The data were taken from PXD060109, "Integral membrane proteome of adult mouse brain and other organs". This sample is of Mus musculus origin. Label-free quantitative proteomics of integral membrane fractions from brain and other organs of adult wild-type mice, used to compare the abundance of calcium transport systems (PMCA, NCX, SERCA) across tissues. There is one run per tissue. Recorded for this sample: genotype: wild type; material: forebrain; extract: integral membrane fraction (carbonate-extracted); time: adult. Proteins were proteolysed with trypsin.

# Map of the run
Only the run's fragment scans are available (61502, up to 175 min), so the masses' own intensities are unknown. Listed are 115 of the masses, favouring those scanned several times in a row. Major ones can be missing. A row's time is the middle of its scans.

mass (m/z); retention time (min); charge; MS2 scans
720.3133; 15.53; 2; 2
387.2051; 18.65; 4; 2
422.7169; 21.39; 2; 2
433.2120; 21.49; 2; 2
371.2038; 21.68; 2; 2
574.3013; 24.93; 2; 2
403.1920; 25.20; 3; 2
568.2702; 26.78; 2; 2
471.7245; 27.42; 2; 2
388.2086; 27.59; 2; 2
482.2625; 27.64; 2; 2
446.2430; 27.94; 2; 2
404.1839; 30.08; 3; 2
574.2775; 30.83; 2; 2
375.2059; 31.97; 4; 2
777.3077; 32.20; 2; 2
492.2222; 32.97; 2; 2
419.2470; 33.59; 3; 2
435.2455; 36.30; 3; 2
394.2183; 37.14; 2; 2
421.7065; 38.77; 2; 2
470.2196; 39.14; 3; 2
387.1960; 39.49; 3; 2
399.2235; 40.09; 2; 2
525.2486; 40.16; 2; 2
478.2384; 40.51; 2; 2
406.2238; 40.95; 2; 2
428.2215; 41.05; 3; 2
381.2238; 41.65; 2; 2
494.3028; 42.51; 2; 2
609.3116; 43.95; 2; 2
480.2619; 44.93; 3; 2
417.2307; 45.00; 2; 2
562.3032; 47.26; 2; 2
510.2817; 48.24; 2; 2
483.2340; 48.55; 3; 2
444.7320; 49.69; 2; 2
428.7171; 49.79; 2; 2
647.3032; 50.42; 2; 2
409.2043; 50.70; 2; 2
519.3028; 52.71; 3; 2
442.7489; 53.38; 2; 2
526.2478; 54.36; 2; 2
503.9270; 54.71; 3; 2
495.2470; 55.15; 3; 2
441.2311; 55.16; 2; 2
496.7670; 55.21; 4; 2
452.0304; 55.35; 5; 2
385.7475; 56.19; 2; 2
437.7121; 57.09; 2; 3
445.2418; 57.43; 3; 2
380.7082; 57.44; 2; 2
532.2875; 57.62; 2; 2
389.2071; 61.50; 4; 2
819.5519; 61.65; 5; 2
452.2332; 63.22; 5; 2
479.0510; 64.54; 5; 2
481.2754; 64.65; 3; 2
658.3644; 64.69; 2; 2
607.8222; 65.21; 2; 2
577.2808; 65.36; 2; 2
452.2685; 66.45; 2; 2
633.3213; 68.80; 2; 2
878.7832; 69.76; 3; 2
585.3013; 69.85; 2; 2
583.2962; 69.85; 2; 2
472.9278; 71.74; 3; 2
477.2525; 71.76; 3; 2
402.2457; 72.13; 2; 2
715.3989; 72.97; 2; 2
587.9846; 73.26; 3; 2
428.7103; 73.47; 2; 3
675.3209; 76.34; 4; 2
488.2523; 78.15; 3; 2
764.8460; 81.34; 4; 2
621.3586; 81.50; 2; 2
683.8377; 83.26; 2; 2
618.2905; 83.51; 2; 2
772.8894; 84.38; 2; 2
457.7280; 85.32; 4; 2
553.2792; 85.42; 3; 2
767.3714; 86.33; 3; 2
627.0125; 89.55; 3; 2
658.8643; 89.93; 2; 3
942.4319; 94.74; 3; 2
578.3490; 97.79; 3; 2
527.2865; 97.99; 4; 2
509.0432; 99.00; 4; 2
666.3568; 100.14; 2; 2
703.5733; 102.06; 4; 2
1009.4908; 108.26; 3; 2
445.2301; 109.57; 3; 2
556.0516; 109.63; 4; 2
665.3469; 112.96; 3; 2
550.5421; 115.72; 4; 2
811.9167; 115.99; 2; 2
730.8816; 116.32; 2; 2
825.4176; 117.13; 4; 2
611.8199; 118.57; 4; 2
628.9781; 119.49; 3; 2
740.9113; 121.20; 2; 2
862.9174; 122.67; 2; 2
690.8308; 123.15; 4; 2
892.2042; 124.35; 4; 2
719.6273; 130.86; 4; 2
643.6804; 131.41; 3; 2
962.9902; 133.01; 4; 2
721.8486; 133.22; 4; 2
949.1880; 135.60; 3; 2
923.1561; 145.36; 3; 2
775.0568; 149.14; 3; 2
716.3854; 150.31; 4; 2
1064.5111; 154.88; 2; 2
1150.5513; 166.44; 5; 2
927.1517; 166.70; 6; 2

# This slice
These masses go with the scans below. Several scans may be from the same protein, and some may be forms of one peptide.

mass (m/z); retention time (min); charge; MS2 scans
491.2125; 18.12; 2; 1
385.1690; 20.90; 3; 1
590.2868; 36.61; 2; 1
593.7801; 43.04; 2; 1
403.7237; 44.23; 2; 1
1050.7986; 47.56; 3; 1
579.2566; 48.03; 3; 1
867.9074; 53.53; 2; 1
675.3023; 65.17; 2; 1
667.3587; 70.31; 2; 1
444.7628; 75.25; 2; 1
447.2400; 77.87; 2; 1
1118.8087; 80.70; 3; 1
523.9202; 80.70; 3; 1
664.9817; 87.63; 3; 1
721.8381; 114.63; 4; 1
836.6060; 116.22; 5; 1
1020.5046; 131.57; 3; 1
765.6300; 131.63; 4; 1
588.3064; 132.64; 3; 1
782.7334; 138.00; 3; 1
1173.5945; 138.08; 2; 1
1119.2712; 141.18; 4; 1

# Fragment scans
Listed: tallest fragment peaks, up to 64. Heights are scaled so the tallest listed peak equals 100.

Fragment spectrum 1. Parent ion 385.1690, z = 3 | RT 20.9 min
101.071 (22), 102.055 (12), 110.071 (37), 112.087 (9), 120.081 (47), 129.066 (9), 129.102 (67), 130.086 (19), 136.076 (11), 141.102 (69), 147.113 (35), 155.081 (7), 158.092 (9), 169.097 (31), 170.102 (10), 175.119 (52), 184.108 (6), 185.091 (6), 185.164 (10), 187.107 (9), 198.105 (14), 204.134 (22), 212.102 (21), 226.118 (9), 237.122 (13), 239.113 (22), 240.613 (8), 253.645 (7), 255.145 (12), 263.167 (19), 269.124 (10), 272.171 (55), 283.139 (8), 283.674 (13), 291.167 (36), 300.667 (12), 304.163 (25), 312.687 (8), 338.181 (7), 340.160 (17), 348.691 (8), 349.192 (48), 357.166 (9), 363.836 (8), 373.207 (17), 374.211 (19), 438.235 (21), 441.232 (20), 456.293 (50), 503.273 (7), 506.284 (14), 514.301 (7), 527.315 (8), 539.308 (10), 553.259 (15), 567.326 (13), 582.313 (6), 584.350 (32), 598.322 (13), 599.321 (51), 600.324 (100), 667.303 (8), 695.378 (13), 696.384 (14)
Candidates: {"THTM(ox)GGDFSGK": 0.99}
Protein: Kinesin-like protein KIF2A (Kif2a, P28740)
Peak annotations:
- y1-H2O, 129.102
- imm(F), 120.081
- imm(H), 110.071
- y3, 291.167
- y1, 147.113
- y2, 204.134
- b2, 239.113
- y4, 438.235
- y1-NH3, 130.086
- b3, 340.160
- y5, 553.259
- y2-NH3, 187.107
- y7, 667.303
- prec-CH4SO^3, 363.836

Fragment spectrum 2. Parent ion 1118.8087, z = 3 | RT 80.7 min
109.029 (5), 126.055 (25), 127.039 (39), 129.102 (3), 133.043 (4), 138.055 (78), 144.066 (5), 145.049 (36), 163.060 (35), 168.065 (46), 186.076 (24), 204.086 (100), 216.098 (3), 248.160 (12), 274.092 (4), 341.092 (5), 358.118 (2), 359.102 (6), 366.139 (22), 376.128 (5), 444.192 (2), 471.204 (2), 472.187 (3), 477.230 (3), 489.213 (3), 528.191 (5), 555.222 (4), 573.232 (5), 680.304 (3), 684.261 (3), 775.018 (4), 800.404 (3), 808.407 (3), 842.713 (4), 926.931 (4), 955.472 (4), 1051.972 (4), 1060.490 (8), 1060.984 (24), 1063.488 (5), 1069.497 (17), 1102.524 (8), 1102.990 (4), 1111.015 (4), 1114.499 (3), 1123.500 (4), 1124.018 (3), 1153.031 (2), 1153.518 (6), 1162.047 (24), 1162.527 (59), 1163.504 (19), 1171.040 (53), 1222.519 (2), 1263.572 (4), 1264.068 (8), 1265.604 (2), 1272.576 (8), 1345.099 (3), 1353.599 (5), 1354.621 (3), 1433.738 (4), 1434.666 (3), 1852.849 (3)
Candidates: {"QSC(cam)ITEQTQYFFKNDTK, glycosylated (about 1216 Da of glycan, composition uncertain)": 0.90}
Protein: Voltage-dependent calcium channel subunit alpha-2/delta-1 (Cacna2d1, O08532)
Peak annotations:
- HexNAc, 204.086
- HexNAc fragment, 138.055
- Y1^2, 1171.040
- HexNAc-2H2O, 168.065
- HexNAc-H2O, 186.076
- HexHexNAc, 366.139
- Y0^2, 1069.497
- y2, 248.160
- Y2^2, 1272.576
- b3-NH3, 359.102
- HexNAc fragment, 144.066
- Y3^2, 1353.599
- b3, 376.128
- b5-NH3, 573.232
- Hex2HexNAc, 528.191
- imm(C(cam)), 133.043
- b2, 216.098
- y4, 477.230
- b4-NH3, 472.187
- y1-H2O, 129.102
- b4, 489.213
- b3-H2O, 358.118
- b4-H2O, 471.204

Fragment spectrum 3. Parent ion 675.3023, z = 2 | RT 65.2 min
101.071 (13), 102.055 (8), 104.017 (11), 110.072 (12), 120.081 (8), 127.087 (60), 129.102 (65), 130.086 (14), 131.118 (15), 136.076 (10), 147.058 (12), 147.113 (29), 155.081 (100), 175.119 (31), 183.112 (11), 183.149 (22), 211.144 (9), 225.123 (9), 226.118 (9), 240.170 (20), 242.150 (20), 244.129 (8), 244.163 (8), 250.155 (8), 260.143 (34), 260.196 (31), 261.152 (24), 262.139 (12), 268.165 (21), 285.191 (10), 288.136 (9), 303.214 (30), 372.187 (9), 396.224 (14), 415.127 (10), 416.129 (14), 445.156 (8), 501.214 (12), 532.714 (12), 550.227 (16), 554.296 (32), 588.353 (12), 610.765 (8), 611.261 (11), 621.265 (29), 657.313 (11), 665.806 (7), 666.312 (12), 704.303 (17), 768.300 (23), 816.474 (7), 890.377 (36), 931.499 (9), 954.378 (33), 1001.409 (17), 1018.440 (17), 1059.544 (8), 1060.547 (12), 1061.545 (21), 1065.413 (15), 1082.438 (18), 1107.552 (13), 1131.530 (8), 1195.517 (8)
Candidates: {"GPIQWM(ox)AC(cam)ENK": 0.99}
Protein: Voltage-dependent calcium channel subunit alpha-2/delta-1 (Cacna2d1, O08532)
Peak annotations:
- b2, 155.081
- y1-H2O, 129.102
- a2, 127.087
- y7-CH4SO, 890.377
- y7, 954.378
- y5, 621.265
- y1, 147.113
- y2, 261.152
- y6, 768.300
- b3, 268.165
- a3, 240.170
- y8, 1082.438
- y6-CH4SO, 704.303
- y8-CH4SO, 1018.440
- y4, 550.227
- y8-NH3, 1065.413
- b4, 396.224
- y1-NH3, 130.086
- imm(Q), 101.071
- y8-H2O^2, 532.714
- y3-H2O, 372.187
- imm(E), 102.055
- y9-CH4SO, 1131.530
- y9, 1195.517
- b3-H2O, 250.155
- y2-NH3, 244.129

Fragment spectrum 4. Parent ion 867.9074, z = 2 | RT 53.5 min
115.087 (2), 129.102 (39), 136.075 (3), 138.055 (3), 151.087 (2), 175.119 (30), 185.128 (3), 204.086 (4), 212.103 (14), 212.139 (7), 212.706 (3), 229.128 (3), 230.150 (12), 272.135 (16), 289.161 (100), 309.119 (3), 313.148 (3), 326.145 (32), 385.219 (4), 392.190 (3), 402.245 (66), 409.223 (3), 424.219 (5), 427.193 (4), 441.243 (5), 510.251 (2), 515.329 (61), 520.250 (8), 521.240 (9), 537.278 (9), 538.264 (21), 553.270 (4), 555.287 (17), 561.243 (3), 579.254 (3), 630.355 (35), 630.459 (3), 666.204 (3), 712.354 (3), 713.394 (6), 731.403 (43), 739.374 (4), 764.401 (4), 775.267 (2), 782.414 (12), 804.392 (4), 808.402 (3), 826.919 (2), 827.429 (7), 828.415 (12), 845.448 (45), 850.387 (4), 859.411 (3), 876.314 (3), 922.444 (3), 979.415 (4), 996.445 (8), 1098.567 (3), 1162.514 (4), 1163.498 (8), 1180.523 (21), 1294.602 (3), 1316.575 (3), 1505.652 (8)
Candidates: {"KTPNNPSC(triox)NTDLINR": 0.90}
Protein: Voltage-dependent calcium channel subunit alpha-2/delta-1 (Cacna2d1, O08532)
Peak annotations:
- y2, 289.161
- y3, 402.245
- y4, 515.329
- y7, 845.448
- y6, 731.403
- y5, 630.355
- internal PNN, 326.145
- y1, 175.119
- b5-NH3, 538.264
- y10, 1180.523
- b5, 555.287
- y2-NH3, 272.135
- internal PN, 212.103
- y7-NH3, 828.415
- b2, 230.150
- b5-H2O, 537.278
- y8, 996.445
- y13, 1505.652
- y10-NH3, 1163.498
- y7-H2O, 827.429
- b2-H2O, 212.139
- y6-H2O, 713.394
- b4-NH3, 424.219
- b4, 441.243
- internal TPNN, 427.193
- y10-H2O, 1162.514
- b7, 739.374
- y8-NH3, 979.415
- y3-NH3, 385.219
- internal TPN, 313.148
- internal PSC(triox)NTD, 666.204

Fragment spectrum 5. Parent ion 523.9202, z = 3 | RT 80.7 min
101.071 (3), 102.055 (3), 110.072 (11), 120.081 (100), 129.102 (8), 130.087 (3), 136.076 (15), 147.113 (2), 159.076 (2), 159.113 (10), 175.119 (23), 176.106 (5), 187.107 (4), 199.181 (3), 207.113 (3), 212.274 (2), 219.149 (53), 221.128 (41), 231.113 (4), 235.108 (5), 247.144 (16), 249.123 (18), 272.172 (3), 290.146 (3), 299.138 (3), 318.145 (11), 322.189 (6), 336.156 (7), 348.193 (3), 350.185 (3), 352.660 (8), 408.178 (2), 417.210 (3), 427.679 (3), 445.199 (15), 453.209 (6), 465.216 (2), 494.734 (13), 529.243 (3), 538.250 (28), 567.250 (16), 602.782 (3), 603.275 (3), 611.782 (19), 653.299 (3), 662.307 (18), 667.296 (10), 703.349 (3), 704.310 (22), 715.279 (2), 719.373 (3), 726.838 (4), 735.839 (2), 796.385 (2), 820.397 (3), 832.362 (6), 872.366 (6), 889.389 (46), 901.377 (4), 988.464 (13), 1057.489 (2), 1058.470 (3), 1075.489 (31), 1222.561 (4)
Candidates: {"VFTFSVGQHNYDR": 0.99}
Protein: Voltage-dependent calcium channel subunit alpha-2/delta-1 (Cacna2d1, O08532)
Peak annotations:
- imm(F), 120.081
- a2, 219.149
- y7, 889.389
- internal FT-CO, 221.128
- y9, 1075.489
- y9^2, 538.250
- y1, 175.119
- y5, 704.310
- y10^2, 611.782
- internal FT, 249.123
- y11^2, 662.307
- b2, 247.144
- y4, 567.250
- y7^2, 445.199
- imm(Y), 136.076
- y8^2, 494.734
- y8, 988.464
- internal TFS-H2O, 318.145
- imm(H), 110.072
- internal SV-CO, 159.113
- y5^2, 352.660
- internal TFS, 336.156
- y6, 832.362
- y3, 453.209
- y7-NH3, 872.366
- internal FS, 235.108
- internal FT-H2O, 231.113
- y12-H2O^2, 726.838
- y10, 1222.561
- internal SV, 187.107
- y10-H2O^2, 602.782
- y11-H2O^2, 653.299
- y2, 290.146
- imm(Q), 101.071
- y9-NH3, 1058.470
- y9-H2O^2, 529.243
- b3, 348.193
- internal FS-CO, 207.113
- y10-NH3^2, 603.275
- y12^2, 735.839
- y6-NH3^2, 408.178
- y9-H2O, 1057.489

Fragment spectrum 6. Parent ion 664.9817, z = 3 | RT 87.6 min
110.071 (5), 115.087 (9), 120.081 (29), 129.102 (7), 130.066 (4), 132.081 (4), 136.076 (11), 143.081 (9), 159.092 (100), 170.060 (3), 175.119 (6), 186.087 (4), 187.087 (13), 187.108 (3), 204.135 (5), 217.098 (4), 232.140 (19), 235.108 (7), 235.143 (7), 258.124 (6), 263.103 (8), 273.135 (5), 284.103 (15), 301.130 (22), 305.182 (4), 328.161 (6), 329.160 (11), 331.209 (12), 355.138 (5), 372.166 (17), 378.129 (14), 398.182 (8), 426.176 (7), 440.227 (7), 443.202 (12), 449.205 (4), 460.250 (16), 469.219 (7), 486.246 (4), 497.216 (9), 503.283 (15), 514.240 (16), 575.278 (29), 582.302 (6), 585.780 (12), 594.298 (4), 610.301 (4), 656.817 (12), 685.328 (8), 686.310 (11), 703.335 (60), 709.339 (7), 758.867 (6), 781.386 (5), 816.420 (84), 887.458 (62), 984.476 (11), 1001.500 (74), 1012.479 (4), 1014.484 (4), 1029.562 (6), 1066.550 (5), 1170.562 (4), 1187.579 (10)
Candidates: {"FDDVVTNLGNHYDPTTGK": 0.90}
Protein: Complement C1q-like protein 3 (C1ql3, Q9ESN4) (or a close relative)
Peak annotations:
- imm(F), 120.081
- y5, 503.283
- b3, 378.129
- imm(Y), 136.076
- b2, 263.103
- a2, 235.108
- y1-H2O, 129.102
- y13^2, 709.339
- y14^2, 758.867
- imm(H), 110.071
- y2, 204.135
- y3, 305.182
- y2-NH3, 187.108
Another precursor seems to contribute: AAWNALQDEVGR/2 at m/z 665.33, with b2 143.081, y1 175.119, y2 232.140, b3 329.160, y3 331.209, b4 443.202, y4 460.250, b5 514.240, y5 575.278, y6 703.335, y7 816.420, y8 887.458, y9 1001.500, y10 1187.579

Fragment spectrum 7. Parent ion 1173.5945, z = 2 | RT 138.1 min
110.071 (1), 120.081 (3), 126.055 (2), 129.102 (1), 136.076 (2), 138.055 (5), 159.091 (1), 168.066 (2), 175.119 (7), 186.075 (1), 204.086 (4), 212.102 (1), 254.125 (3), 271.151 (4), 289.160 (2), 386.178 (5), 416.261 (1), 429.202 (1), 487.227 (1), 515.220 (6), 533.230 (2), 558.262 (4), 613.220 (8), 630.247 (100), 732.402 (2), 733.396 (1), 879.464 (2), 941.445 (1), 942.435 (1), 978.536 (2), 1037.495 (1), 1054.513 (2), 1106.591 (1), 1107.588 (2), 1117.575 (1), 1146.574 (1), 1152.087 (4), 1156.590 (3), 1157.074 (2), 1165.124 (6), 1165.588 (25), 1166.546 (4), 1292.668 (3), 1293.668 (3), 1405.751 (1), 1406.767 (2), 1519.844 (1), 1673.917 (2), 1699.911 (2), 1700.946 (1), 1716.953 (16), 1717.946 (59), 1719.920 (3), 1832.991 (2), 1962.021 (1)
Candidates: {"NRDEDPTLLWQVFGSATGLAR": 0.99}
Protein: Voltage-dependent calcium channel subunit alpha-2/delta-1 (Cacna2d1, O08532)
Peak annotations:
- b5, 630.247
- y16, 1716.953
- b5-NH3, 613.220
- y1, 175.119
- b4, 515.220
- b3, 386.178
- b2, 271.151
- y12 M+1, 1293.668
- b2-NH3, 254.125
- y12, 1292.668
- imm(F), 120.081
- y9, 879.464
- b9, 1054.513
- y8, 732.402
- y16-NH3, 1699.911
- y10, 978.536
- y11, 1106.591
- y13, 1405.751
- y4, 416.261
- imm(W), 159.091
- a4, 487.227
- b9-NH3, 1037.495

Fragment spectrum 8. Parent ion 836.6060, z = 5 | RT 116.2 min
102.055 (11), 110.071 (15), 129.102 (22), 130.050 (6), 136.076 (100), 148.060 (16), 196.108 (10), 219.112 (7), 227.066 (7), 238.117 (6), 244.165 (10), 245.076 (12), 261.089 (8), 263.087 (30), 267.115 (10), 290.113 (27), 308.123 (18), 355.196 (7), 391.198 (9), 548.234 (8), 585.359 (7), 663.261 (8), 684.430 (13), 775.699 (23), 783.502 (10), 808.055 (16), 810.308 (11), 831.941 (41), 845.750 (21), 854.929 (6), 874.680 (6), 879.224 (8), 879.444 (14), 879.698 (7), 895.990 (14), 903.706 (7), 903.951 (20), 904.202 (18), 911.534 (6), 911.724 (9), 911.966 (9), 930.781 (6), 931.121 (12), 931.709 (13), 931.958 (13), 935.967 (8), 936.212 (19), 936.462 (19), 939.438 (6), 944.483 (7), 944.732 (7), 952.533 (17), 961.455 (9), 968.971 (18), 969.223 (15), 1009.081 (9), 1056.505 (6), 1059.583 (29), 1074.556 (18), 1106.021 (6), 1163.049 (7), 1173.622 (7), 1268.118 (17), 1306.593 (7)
Candidates: none found

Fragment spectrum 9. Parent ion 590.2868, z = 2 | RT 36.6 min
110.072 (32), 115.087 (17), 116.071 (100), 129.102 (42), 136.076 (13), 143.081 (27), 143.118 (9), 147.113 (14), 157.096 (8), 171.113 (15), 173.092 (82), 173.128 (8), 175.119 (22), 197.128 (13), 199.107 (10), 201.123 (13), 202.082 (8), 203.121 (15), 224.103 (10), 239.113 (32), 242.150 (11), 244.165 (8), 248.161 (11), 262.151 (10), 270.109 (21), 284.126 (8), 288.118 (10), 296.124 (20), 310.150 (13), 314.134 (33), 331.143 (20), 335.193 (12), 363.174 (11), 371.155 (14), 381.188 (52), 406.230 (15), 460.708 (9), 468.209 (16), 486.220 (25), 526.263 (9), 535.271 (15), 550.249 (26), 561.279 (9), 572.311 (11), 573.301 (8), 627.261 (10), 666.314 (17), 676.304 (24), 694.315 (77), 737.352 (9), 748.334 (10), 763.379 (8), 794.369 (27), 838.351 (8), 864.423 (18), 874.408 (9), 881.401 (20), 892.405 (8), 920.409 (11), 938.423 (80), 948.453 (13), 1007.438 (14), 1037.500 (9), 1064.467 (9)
Candidates: {"AAVGSGAMEASTK": 0.99}
Protein: TLC domain-containing protein 4 (Tlcd4, Q8CGF5)
Peak annotations:
- y10, 938.423
- y1-H2O, 129.102
- b2, 143.081
- y8, 794.369
- internal EAS-H2O, 270.109
- y9, 881.401
- y6, 666.314
- a2, 115.087
- y4, 406.230
- y5, 535.271
- y1, 147.113
- y3, 335.193
- y2, 248.161
- b3, 242.150
- y10-H2O, 920.409
- internal EAS, 288.118
- y11, 1037.500
- y10-H2O^2, 460.708
- y7, 737.352
- internal GSG, 202.082

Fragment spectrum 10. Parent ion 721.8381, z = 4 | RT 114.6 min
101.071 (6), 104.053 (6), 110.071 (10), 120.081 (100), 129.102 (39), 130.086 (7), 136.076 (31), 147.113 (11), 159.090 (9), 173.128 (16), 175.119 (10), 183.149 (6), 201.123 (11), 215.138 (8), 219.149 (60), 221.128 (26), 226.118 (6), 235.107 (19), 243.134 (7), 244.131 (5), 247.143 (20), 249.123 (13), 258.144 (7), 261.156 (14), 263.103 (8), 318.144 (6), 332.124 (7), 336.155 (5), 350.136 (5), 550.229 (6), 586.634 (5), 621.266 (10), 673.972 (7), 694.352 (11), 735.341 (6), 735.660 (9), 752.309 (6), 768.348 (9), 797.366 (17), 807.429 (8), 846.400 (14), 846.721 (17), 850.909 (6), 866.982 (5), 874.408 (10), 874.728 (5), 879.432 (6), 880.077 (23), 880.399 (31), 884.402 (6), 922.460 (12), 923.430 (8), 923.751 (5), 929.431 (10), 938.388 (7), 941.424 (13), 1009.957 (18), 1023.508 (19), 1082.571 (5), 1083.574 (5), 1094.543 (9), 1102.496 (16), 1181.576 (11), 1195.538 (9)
Against scan 5, the neutral mass is about 1314.58 Da heavier. The peaks in common include scan 5's b2. Shifted by that mass, divided by the ion's charge: scan 5's y5^2 to 1009.957 (y16^2 here), y7^2 to 1102.496 (y18^2 here), y9^2 to 1195.538 (y20^2 here).
Candidates: {"VFTFSVGQHNYDRGPIQWMAC(cam)ENK": 0.99}
Protein: Voltage-dependent calcium channel subunit alpha-2/delta-1 (Cacna2d1, O08532)
Peak annotations:
- imm(F), 120.081
- a2, 219.149
- y1-H2O, 129.102
- imm(Y), 136.076
- internal FT-CO, 221.128
- y22^3, 880.077
- b2, 247.143
- internal FS, 235.107
- y16^2, 1009.957
- y20^3, 797.366
- y18^2, 1102.496
- y21^3, 846.400
- y2, 261.156
- internal FT, 249.123
- y15^2, 941.424
- y1, 147.113
- imm(H), 110.071
- y5, 621.266
- imm(W), 159.090
- y20^2, 1195.538
- y19^3, 768.348
- y1-NH3, 130.086
- y7, 938.388
- y4, 550.229
- y6, 752.309
- internal TFS-H2O, 318.144
- y14^2, 884.402
- imm(Q), 101.071
- y18^3, 735.341
- imm(M), 104.053
- y2-NH3, 244.131
- internal TFS, 336.155

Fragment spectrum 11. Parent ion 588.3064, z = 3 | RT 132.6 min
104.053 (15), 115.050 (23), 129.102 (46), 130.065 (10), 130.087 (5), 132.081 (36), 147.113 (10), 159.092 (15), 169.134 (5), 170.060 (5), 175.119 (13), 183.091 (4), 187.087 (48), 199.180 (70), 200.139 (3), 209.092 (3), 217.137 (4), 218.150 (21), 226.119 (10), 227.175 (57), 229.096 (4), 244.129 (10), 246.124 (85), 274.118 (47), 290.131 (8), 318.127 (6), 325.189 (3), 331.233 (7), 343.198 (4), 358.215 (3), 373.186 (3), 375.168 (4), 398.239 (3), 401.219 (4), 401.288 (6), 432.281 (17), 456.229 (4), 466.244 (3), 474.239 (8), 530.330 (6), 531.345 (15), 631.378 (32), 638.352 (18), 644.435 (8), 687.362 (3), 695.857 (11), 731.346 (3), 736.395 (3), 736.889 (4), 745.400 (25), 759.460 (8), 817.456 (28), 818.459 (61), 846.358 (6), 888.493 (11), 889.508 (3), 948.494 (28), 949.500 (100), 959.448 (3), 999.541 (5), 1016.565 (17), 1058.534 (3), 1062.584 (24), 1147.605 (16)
Candidates: {"SWVDKMQEDLVTLAK": 0.99}
Protein: Voltage-dependent calcium channel subunit alpha-2/delta-1 (Cacna2d1, O08532)
Peak annotations:
- a2, 246.124
- b2, 274.118
- y1-H2O, 129.102
- y13^2, 745.400
- y2, 218.150
- y11^2, 638.352
- y4, 432.281
- y9, 1016.565
- y10, 1147.605
- imm(M), 104.053
- imm(W), 159.092
- y5, 531.345
- y8, 888.493
- y12^2, 695.857
- y1, 147.113
- y7, 759.460
- internal VDKM, 474.239
- y6, 644.435
- y3, 331.233
- y9-NH3, 999.541
- y1-NH3, 130.087
- internal VDK, 343.198
- internal DKM, 375.168
- y13-NH3^2, 736.889
- y13-H2O^2, 736.395
- b3, 373.186
- y2-H2O, 200.139
Another precursor seems to contribute: ILMWTELIR/2 at m/z 587.84, with y1 175.119, b2 227.175, b3 358.215, y3 401.288, y4 530.330, y5 631.378, y6 817.456, y7 948.494

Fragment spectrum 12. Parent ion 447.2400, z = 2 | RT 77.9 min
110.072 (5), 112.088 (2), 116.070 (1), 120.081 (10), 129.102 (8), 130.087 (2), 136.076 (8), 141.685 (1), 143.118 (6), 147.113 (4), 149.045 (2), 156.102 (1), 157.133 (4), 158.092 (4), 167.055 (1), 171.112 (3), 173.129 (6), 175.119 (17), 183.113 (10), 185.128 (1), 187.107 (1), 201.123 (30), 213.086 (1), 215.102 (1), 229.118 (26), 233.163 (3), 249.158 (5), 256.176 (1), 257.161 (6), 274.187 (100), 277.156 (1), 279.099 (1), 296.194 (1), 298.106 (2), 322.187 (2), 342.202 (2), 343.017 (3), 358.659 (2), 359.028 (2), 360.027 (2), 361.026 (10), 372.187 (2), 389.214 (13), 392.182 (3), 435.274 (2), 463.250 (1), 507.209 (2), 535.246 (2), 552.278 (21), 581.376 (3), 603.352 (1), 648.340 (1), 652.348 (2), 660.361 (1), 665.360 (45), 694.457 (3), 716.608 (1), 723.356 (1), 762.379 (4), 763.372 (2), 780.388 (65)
Candidates: {"IDLYDVR": 0.99}
Protein: Voltage-dependent calcium channel subunit alpha-2/delta-1 (Cacna2d1, O08532) (or a close relative)
Peak annotations:
- y2, 274.187
- y6, 780.388
- y5, 665.360
- a2, 201.123
- b2, 229.118
- y4, 552.278
- y1, 175.119
- y3, 389.214
- imm(Y), 136.076
- y2-NH3, 257.161
- internal LY-CO, 249.158
- y6-H2O, 762.379
- y1-NH3, 158.092
- internal DLY, 392.182
- y4-NH3, 535.246
- imm(R-NH3), 112.088
- b3, 342.202
- y3-NH3, 372.187
- internal DLYD, 507.209
- internal YD, 279.099
- internal DV-CO, 187.107
- y5-NH3, 648.340
- internal LY, 277.156
- y2-H2O, 256.176
- internal DV, 215.102

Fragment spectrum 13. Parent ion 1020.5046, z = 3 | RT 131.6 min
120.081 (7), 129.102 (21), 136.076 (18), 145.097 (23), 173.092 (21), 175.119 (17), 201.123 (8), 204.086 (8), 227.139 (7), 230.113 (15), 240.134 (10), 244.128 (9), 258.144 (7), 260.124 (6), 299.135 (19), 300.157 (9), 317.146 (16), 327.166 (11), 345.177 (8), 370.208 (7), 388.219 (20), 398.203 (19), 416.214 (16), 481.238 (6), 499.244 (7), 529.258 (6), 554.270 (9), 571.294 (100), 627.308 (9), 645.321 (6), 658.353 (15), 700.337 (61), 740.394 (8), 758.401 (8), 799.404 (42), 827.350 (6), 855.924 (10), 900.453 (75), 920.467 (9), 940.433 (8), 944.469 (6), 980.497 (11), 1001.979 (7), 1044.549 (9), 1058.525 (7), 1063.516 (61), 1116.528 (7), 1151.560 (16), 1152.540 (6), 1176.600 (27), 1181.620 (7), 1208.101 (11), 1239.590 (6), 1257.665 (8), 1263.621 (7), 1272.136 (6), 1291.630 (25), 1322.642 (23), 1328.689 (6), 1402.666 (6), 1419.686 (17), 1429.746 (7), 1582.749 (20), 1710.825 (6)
Candidates: {"TASGVTQLADIYEKYQDLYTVEPNNAR": 0.99}
Protein: Voltage-dependent calcium channel subunit alpha-2/delta-1 (Cacna2d1, O08532)
Peak annotations:
- y5, 571.294
- y8, 900.453
- y6, 700.337
- y9, 1063.516
- y7, 799.404
- y10, 1176.600
- y11, 1291.630
- y22^2, 1322.642
- a2, 145.097
- b2, 173.092
- y13, 1582.749
- a5, 388.219
- b5-H2O, 398.203
- b4-H2O, 299.135
- imm(Y), 136.076
- y12, 1419.686
- y1, 175.119
- y19^2, 1151.560
- b4, 317.146
- b5, 416.214
- internal TQ, 230.113
- y20^2, 1208.101
- internal EK-H2O, 240.134
- y14^2, 855.924
- b7-H2O, 627.308
- internal SGV, 244.128
- y5-NH3, 554.270
- internal LAD, 300.157
- internal VT, 201.123
- b8-H2O, 740.394
- internal SGVT, 345.177
- b8, 758.401
- y16^2, 1001.979
- y17^2, 1058.525
- y21-NH3^2, 1263.621
- internal EK, 258.144
- b7, 645.321
- y12-NH3, 1402.666
- b3, 260.124
- b10, 944.469
Another precursor seems to contribute: SFC(cam)FATANVC(cam)LLPDSLAR/2 at m/z 1021.50, with y6 658.353, y9 1044.549, y11 1257.665, y13 1429.746

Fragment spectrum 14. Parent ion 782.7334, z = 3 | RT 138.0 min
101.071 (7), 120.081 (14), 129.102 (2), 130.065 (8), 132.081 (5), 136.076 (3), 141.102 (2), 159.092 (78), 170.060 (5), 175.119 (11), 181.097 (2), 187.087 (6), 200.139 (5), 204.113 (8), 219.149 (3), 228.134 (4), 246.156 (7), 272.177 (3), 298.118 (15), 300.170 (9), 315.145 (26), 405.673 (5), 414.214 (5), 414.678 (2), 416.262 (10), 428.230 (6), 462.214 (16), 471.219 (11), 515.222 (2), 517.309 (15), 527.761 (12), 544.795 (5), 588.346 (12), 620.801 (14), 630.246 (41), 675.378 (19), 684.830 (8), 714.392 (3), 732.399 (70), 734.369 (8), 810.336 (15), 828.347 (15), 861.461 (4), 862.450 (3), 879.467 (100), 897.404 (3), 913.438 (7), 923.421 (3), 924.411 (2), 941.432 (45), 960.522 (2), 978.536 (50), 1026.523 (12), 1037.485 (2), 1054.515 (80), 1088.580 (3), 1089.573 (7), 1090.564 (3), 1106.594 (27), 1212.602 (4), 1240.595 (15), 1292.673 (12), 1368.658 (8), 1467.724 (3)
The same neutral mass as scan 7, in a different charge state and at about the same time. Shared peaks include that scan's b9, y1, y4, y8, y9, y10, y11 and y12.
Candidates: {"NRDEDPTLLWQVFGSATGLAR": 0.99}
Protein: Voltage-dependent calcium channel subunit alpha-2/delta-1 (Cacna2d1, O08532)
Peak annotations:
- y9, 879.467
- b9, 1054.515
- imm(W), 159.092
- y8, 732.399
- y10, 978.536
- b8, 941.432
- b5, 630.246
- y11, 1106.594
- internal WQ, 315.145
- y7, 675.378
- b8-H2O^2, 462.214
- y5, 517.309
- b7, 828.347
- b7-H2O, 810.336
- b10, 1240.595
- b10^2, 620.801
- imm(F), 120.081
- b9^2, 527.761
- y6, 588.346
- a9, 1026.523
- y12, 1292.673
- y1, 175.119
- b8^2, 471.219
- y4, 416.262
- internal LW, 300.170
- b12^2, 734.369
- b11, 1368.658
- b11^2, 684.830
- imm(Q), 101.071
- y11-NH3, 1089.573
- y2, 246.156
- a8, 913.438
- internal LWQ, 428.230
- internal QV-CO, 200.139
- b7-H2O^2, 405.673
- internal WQV, 414.214
- y11-H2O^2, 544.795
- internal QV, 228.134
- a10, 1212.602
- y9-H2O, 861.461
- internal LW-CO, 272.177
- y8-H2O, 714.392
- b12, 1467.724
- b8-H2O, 923.421
- y11-H2O, 1088.580
- b9-NH3, 1037.485
- b7^2, 414.678
- b4, 515.222
- b8-NH3, 924.411
- y10-H2O, 960.522

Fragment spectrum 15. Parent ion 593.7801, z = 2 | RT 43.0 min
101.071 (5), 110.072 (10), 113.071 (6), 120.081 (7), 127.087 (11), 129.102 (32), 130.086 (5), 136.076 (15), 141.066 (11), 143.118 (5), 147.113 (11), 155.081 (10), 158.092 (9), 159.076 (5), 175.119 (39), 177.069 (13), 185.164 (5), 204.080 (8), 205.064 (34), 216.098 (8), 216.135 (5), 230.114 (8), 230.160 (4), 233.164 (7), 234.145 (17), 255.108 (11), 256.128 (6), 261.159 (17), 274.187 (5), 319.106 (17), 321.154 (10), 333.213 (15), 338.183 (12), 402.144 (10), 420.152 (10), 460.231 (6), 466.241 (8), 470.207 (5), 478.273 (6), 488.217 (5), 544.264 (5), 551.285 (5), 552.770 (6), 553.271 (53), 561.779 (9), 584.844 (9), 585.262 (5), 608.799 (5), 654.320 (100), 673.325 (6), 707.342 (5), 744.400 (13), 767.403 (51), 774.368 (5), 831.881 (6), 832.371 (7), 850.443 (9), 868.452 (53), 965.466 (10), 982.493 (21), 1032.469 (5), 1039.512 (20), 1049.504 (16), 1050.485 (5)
Candidates: {"M(ox)GNTLTSQYR": 0.99}
Protein: Embigin (Emb, P21995)
Peak annotations:
- y5, 654.320
- y7, 868.452
- y4, 553.271
- y6, 767.403
- y1, 175.119
- b2, 205.064
- y8, 982.493
- y9, 1039.512
- b3, 319.106
- imm(Y), 136.076
- a2, 177.069
- y2, 338.183
- b3-CH4SO, 255.108
- b2-CH4SO, 141.066
- b4-H2O, 402.144
- b4, 420.152
- y8-NH3, 965.466
- y2-NH3, 321.154
- prec-CH4SO^2, 561.779
- y1-NH3, 158.092
- y7-H2O, 850.443
- internal NT, 216.098
- y3, 466.241
- prec-NH3^2, 585.262
- imm(Q), 101.071

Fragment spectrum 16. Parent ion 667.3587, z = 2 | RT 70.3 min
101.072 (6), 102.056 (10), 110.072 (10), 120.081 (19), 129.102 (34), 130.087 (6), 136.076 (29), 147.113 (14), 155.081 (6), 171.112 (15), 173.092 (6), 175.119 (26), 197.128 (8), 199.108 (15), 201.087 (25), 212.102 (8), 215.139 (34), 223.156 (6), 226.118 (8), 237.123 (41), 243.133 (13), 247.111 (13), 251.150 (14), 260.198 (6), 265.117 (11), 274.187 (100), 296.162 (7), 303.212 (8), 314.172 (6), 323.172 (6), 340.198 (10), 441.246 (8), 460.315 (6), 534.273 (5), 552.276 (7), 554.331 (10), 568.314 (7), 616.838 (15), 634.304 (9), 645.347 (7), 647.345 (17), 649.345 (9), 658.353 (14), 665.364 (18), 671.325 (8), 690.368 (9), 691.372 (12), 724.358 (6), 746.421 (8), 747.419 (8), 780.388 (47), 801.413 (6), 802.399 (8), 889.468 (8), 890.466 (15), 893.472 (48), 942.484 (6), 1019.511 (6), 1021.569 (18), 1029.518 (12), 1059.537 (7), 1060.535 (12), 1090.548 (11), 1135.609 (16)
Compared with scan 12, this peptide measures about 440.24 Da heavier. Recurring here: that scan's y1, y2, y4, y5 and y6.
Candidates: {"TPNKIDLYDVR": 0.99}
Protein: Voltage-dependent calcium channel subunit alpha-2/delta-1 (Cacna2d1, O08532)
Peak annotations:
- y2, 274.187
- y7, 893.472
- y6, 780.388
- imm(Y), 136.076
- y1, 175.119
- y8, 1021.569
- y5, 665.364
- y5-H2O, 647.345
- y9, 1135.609
- a2, 171.112
- b2, 199.108
- y10^2, 616.838
- prec-H2O^2, 658.353
- b9, 1060.535
- b5, 554.331
- internal PNK, 340.198
- b4, 441.246
- internal PN, 212.102
- y9^2, 568.314
- y4, 552.276
- y4-H2O, 534.273
Another precursor seems to contribute: ELAEAQDDSILK/2 at m/z 666.34, with y1 147.113, b2 243.133, y2 260.198, b3 314.172, y4 460.315, y6 690.368, y8 889.468

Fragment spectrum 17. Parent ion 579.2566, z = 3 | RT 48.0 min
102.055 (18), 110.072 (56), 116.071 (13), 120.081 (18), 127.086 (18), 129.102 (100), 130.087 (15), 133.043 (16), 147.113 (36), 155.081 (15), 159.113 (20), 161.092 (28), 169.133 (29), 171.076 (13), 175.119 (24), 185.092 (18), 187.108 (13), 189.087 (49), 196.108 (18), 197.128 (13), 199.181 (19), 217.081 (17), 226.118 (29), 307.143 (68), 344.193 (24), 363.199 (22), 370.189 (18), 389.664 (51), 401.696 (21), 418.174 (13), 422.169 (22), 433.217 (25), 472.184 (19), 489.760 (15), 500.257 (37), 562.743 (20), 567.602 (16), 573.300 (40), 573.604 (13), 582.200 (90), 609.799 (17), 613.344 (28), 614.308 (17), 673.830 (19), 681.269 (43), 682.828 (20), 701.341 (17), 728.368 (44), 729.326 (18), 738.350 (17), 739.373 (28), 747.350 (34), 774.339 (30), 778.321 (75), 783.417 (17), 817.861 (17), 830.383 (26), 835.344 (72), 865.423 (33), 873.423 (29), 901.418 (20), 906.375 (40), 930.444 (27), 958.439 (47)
Candidates: {"TSIRDPC(cam)AGPVC(cam)DC(cam)K": 0.99}
Protein: Voltage-dependent calcium channel subunit alpha-2/delta-1 (Cacna2d1, O08532)
Peak annotations:
- y1-H2O, 129.102
- y4, 582.200
- y6, 778.321
- y7, 835.344
- y2, 307.143
- y6^2, 389.664
- b2, 189.087
- b9, 958.439
- y5, 681.269
- y8, 906.375
- b5, 573.300
- y1, 147.113
- y13^2, 774.339
- internal AGP, 226.118
- internal PV-CO, 169.133
- a8, 873.423
- a2, 161.092
- a9, 930.444
- b7, 830.383
- y3, 422.169
- b8, 901.418
- internal PVC(cam)D, 472.184
- internal GP-CO, 127.086
- y14^2, 817.861
- imm(C(cam)), 133.043
- y1-NH3, 130.087
- internal GP, 155.081
- y7^2, 418.174
- internal PV, 197.128
- b2-H2O, 171.076

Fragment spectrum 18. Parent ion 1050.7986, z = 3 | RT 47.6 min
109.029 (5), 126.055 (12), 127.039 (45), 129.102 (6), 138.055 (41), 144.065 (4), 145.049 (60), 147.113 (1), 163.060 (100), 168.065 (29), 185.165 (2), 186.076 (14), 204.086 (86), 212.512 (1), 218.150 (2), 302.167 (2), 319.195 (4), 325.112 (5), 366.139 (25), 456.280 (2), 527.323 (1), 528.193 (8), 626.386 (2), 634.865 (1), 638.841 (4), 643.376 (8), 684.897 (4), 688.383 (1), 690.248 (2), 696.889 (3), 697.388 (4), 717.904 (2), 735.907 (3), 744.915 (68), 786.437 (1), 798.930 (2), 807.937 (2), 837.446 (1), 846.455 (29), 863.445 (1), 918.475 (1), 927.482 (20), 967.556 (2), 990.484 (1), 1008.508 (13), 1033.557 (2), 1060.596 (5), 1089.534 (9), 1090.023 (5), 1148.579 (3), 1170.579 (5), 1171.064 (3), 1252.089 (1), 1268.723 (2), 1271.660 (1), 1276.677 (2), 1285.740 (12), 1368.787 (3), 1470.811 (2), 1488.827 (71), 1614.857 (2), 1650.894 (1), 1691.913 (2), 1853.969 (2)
Candidates: {"VLKDAVNN(HexNAc2Hex9)ITAK": 0.90}
Protein: Voltage-dependent calcium channel subunit alpha-2/delta-1 (Cacna2d1, O08532)
Peak annotations:
- HexNAc, 204.086
- Y1, 1488.827
- Y1^2, 744.915
- HexNAc fragment, 138.055
- HexNAc-2H2O, 168.065
- Y2^2, 846.455
- HexHexNAc, 366.139
- y9-H2O, 927.482
- HexNAc-H2O, 186.076
- Y4^2, 1008.508
- Y0, 1285.740
- Y5^2, 1089.534
- Y0^2, 643.376
- Hex2HexNAc, 528.193
- y1-H2O, 129.102
- y3, 319.195
- HexNAc fragment, 144.065
- b9, 967.556
- Y3, 1853.969
- a2, 185.165
- Y2, 1691.913
- b6, 626.386
- b4, 456.280
- y3-NH3, 302.167
- y2, 218.150
- b8-NH3, 837.446
- b5, 527.323
- y1, 147.113

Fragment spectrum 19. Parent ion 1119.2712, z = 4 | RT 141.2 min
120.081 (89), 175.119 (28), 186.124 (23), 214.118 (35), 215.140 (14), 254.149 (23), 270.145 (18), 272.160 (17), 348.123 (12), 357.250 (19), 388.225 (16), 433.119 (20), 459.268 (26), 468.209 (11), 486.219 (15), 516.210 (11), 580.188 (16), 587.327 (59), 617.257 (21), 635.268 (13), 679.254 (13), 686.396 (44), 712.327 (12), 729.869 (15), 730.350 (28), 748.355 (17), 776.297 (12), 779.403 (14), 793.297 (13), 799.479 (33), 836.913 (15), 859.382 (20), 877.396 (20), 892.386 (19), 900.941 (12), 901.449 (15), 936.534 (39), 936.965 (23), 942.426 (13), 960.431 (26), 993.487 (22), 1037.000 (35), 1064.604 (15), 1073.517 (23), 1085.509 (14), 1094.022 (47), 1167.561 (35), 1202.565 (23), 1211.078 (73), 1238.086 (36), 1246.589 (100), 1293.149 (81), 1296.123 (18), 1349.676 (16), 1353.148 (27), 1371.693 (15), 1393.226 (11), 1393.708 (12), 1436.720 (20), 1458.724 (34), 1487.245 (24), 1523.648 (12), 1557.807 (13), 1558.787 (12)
Candidates: {"TSVSEMLETLSDDDFVNVASFNSNAQDVSC(cam)FQHLVQANVR": 0.99}
Protein: Voltage-dependent calcium channel subunit alpha-2/delta-1 (Cacna2d1, O08532)
Peak annotations:
- y22^2, 1246.589
- imm(F), 120.081
- y21^2, 1211.078
- y5, 587.327
- y19^2, 1094.022
- y6, 686.396
- y8, 936.534
- y22-NH3^2, 1238.086
- y18^2, 1037.000
- y20^2, 1167.561
- internal VN, 214.118
- y12, 1458.724
- y7, 799.479
- y1, 175.119
- b7-H2O, 730.350
- y24^2, 1353.148
- b9-H2O, 960.431
- y4, 459.268
- b10-H2O, 1073.517
- y21-NH3^2, 1202.565
- internal VN-CO, 186.124
- y17^2, 993.487
- b6-H2O, 617.257
- internal SDDD, 433.119
- b8-H2O, 859.382
- b8, 877.396
- y23^2, 1296.123
- b3-H2O, 270.145
- b7, 748.355
- y3, 388.225
- y14^2, 836.913
- y15^2 M+1, 901.449
- y11, 1371.693
- y12^2, 729.869
- y9, 1064.604
- b5-H2O, 486.219
- internal TL, 215.140
- y19-NH3^2, 1085.509
- y13^2, 779.403
- b6, 635.268
- y13, 1557.807
- y15^2, 900.941
- b14, 1523.648
- internal SEM, 348.123

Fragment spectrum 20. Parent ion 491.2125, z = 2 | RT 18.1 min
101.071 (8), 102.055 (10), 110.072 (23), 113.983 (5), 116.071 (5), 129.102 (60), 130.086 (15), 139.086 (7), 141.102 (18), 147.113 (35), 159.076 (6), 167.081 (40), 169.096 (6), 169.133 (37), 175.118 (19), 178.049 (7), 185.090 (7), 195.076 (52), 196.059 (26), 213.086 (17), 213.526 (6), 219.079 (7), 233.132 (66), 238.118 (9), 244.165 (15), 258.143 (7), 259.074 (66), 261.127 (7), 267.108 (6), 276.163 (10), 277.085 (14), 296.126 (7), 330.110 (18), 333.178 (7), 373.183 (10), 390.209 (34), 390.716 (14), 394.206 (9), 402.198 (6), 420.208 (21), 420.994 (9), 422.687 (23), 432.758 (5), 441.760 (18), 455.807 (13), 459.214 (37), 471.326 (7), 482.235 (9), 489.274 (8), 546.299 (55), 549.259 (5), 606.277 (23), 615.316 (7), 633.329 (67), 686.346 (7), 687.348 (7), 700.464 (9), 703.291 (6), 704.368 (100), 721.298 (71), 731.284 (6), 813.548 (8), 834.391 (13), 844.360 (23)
Candidates: {"M(ox)IDGESGEK": 0.99}
Protein: Voltage-dependent calcium channel subunit alpha-2/delta-1 (Cacna2d1, O08532)
Peak annotations:
- y7, 721.298
- a2, 233.132
- y1-H2O, 129.102
- prec-CH4SO^2, 459.214
- y1, 147.113
- y6, 606.277
- y4, 420.208
- y1-NH3, 130.086
- y8, 834.391
- imm(E), 102.055
- y3, 333.178
- y2-H2O, 258.143
- b2, 261.127
- y7-H2O, 703.291
- y4-H2O, 402.198
- y5, 549.259
Another precursor seems to contribute: EM(ox)ASGVNTR/2 at m/z 490.73, with y1 175.118, b2 277.085, y3 390.209, y5 546.299, y6 633.329, y7 704.368

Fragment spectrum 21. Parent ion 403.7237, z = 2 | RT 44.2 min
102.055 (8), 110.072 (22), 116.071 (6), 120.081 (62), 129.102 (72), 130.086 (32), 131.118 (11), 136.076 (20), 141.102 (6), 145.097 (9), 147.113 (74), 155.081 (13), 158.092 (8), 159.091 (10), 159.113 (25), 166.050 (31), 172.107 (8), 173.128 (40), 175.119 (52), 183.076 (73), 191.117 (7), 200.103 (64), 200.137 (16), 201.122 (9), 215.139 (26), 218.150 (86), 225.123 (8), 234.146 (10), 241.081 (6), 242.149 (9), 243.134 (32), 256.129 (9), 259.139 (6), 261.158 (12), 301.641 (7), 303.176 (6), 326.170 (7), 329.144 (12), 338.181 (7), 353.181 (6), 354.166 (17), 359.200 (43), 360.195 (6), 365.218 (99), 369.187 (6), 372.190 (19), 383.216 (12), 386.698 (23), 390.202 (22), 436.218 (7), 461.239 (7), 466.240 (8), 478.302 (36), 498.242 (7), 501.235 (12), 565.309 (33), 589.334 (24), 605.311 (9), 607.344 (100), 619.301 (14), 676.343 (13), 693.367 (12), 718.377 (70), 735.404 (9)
Candidates: {"AQEIFAK": 0.99}
Protein: Voltage-dependent calcium channel subunit alpha-2/delta-1 (Cacna2d1, O08532)
Peak annotations:
- y5, 607.344
- y3, 365.218
- y2, 218.150
- y1, 147.113
- b2-NH3, 183.076
- y1-H2O, 129.102
- y6-NH3, 718.377
- b2, 200.103
- imm(F), 120.081
- y6-H2O^2, 359.200
- y4, 478.302
- internal EI, 243.134
- y1-NH3, 130.086
- internal EI-CO, 215.139
- y5-H2O, 589.334
- internal EIF, 390.202
- internal EIF-H2O, 372.190
- y2-H2O, 200.137
- b3, 329.144
- internal IF, 261.158
- y6, 735.404
- y2-NH3, 201.122
- imm(E), 102.055
- a2, 172.107
- internal EI-H2O, 225.123
- internal EIFA, 461.239

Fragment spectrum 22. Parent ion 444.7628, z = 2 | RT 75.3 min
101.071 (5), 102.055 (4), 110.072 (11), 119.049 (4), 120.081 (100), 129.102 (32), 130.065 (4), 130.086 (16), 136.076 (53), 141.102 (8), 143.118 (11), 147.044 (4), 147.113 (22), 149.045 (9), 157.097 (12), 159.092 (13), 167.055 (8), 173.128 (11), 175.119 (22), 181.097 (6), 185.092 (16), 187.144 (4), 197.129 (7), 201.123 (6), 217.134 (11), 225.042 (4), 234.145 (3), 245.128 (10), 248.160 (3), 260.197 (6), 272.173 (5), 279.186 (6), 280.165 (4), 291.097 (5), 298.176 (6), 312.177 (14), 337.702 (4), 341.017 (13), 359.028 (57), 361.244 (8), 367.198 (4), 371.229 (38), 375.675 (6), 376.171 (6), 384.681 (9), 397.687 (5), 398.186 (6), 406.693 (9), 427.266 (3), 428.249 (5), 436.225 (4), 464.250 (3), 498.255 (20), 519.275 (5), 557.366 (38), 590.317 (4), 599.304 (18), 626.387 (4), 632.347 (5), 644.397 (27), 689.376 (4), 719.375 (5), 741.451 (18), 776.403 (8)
Candidates: {"FPSPVTIK": 0.99}
Protein: Voltage-dependent calcium channel subunit alpha-2/delta-1 (Cacna2d1, O08532)
Peak annotations:
- imm(F), 120.081
- y5, 557.366
- y7^2, 371.229
- y1-H2O, 129.102
- y6, 644.397
- y1, 147.113
- y7, 741.451
- y1-NH3, 130.086
- a2, 217.134
- b2, 245.128
- y3, 361.244
- y5^2, 279.186
- internal PVT, 298.176
- y2, 260.197
- y6-H2O, 626.387
- internal PVT-H2O, 280.165

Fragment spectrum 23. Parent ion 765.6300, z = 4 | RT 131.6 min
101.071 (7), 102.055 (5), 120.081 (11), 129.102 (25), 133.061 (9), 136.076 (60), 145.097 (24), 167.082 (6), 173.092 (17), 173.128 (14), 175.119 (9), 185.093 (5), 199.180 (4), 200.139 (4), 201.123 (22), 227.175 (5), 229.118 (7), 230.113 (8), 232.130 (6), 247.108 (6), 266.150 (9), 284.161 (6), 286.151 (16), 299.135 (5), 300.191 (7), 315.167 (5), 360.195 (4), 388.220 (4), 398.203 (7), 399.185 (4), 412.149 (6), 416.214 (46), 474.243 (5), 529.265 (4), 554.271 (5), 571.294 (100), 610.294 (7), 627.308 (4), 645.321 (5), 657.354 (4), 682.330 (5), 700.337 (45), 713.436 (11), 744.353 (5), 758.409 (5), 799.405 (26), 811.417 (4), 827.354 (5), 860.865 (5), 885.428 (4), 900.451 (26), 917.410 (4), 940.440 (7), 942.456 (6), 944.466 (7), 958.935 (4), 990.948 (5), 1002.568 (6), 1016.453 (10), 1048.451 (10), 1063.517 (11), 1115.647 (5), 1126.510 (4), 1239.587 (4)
The same neutral mass as scan 13, in a different charge state and at about the same time. Recurring here: that scan's b8, b10, y1, y5, y6, y7, y8 and y9.
Candidates: {"TASGVTQLADIYEKYQDLYTVEPNNAR": 0.99}
Protein: Voltage-dependent calcium channel subunit alpha-2/delta-1 (Cacna2d1, O08532)
Peak annotations:
- y5, 571.294
- imm(Y), 136.076
- b5, 416.214
- y6, 700.337
- y7, 799.405
- y8, 900.451
- a2, 145.097
- internal VT, 201.123
- b2, 173.092
- y5^2, 286.151
- internal VT-CO, 173.128
- y9, 1063.517
- y1, 175.119
- internal TQ, 230.113
- internal DI, 229.118
- b5-H2O, 398.203
- imm(Q), 101.071
- b10, 944.466
- a3, 232.130
- b17^2, 942.456
- y5-NH3, 554.271
- b8, 758.409
- y4, 474.243
- b7, 645.321
- y6-H2O, 682.330
- b4-H2O, 299.135
- internal ASGV, 315.167
- imm(E), 102.055
- y18^3, 744.353
- a5, 388.220
- b7-H2O, 627.308
- y3, 360.195

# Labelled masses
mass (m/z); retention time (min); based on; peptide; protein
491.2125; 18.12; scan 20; M(ox)IDGESGEK; Cacna2d1
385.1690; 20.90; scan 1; THTM(ox)GGDFSGK; Kif2a
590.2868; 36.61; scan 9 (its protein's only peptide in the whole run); AAVGSGAMEASTK; Tlcd4 (rests on one peptide)
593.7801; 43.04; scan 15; M(ox)GNTLTSQYR; Emb
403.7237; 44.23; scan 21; AQEIFAK; Cacna2d1
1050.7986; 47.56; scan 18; VLKDAVNN(HexNAc2Hex9)ITAK; Cacna2d1
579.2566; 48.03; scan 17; TSIRDPC(cam)AGPVC(cam)DC(cam)K; Cacna2d1
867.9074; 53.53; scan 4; KTPNNPSC(triox)NTDLINR; Cacna2d1
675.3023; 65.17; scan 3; GPIQWM(ox)AC(cam)ENK; Cacna2d1
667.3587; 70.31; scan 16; TPNKIDLYDVR; Cacna2d1
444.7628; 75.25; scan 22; FPSPVTIK; Cacna2d1
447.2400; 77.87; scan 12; IDLYDVR; Cacna2d1 (or a close relative)
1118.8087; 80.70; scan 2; QSC(cam)ITEQTQYFFKNDTK plus an N-glycan near 1216 Da; its composition is open; Cacna2d1
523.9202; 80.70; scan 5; VFTFSVGQHNYDR; Cacna2d1
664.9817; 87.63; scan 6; FDDVVTNLGNHYDPTTGK; C1ql3 (or a close relative)
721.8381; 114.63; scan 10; VFTFSVGQHNYDRGPIQWMAC(cam)ENK; Cacna2d1
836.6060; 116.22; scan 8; unknown; -
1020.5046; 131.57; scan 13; TASGVTQLADIYEKYQDLYTVEPNNAR; Cacna2d1
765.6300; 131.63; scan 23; TASGVTQLADIYEKYQDLYTVEPNNAR; Cacna2d1
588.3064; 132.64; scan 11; SWVDKMQEDLVTLAK; Cacna2d1
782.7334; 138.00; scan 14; NRDEDPTLLWQVFGSATGLAR; Cacna2d1
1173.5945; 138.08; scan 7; NRDEDPTLLWQVFGSATGLAR; Cacna2d1
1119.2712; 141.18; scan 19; TSVSEMLETLSDDDFVNVASFNSNAQDVSC(cam)FQHLVQANVR; Cacna2d1

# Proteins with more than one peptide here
- Scans 2, 3, 4, 5, 7, 10, 11, 12, 13, 14, 16, 17, 18, 19, 20, 21, 22 and 23: 16 peptides of Voltage-dependent calcium channel subunit alpha-2/delta-1 (Cacna2d1, O08532). These scans cover residues 27-76, 196-216, 229-239, 274-313, 317-328, 369-375, 384-407, 578-586, 690-704, 828-842 and 972-988 of its 1103 residues. 1 of the peptides could also come from a close relative.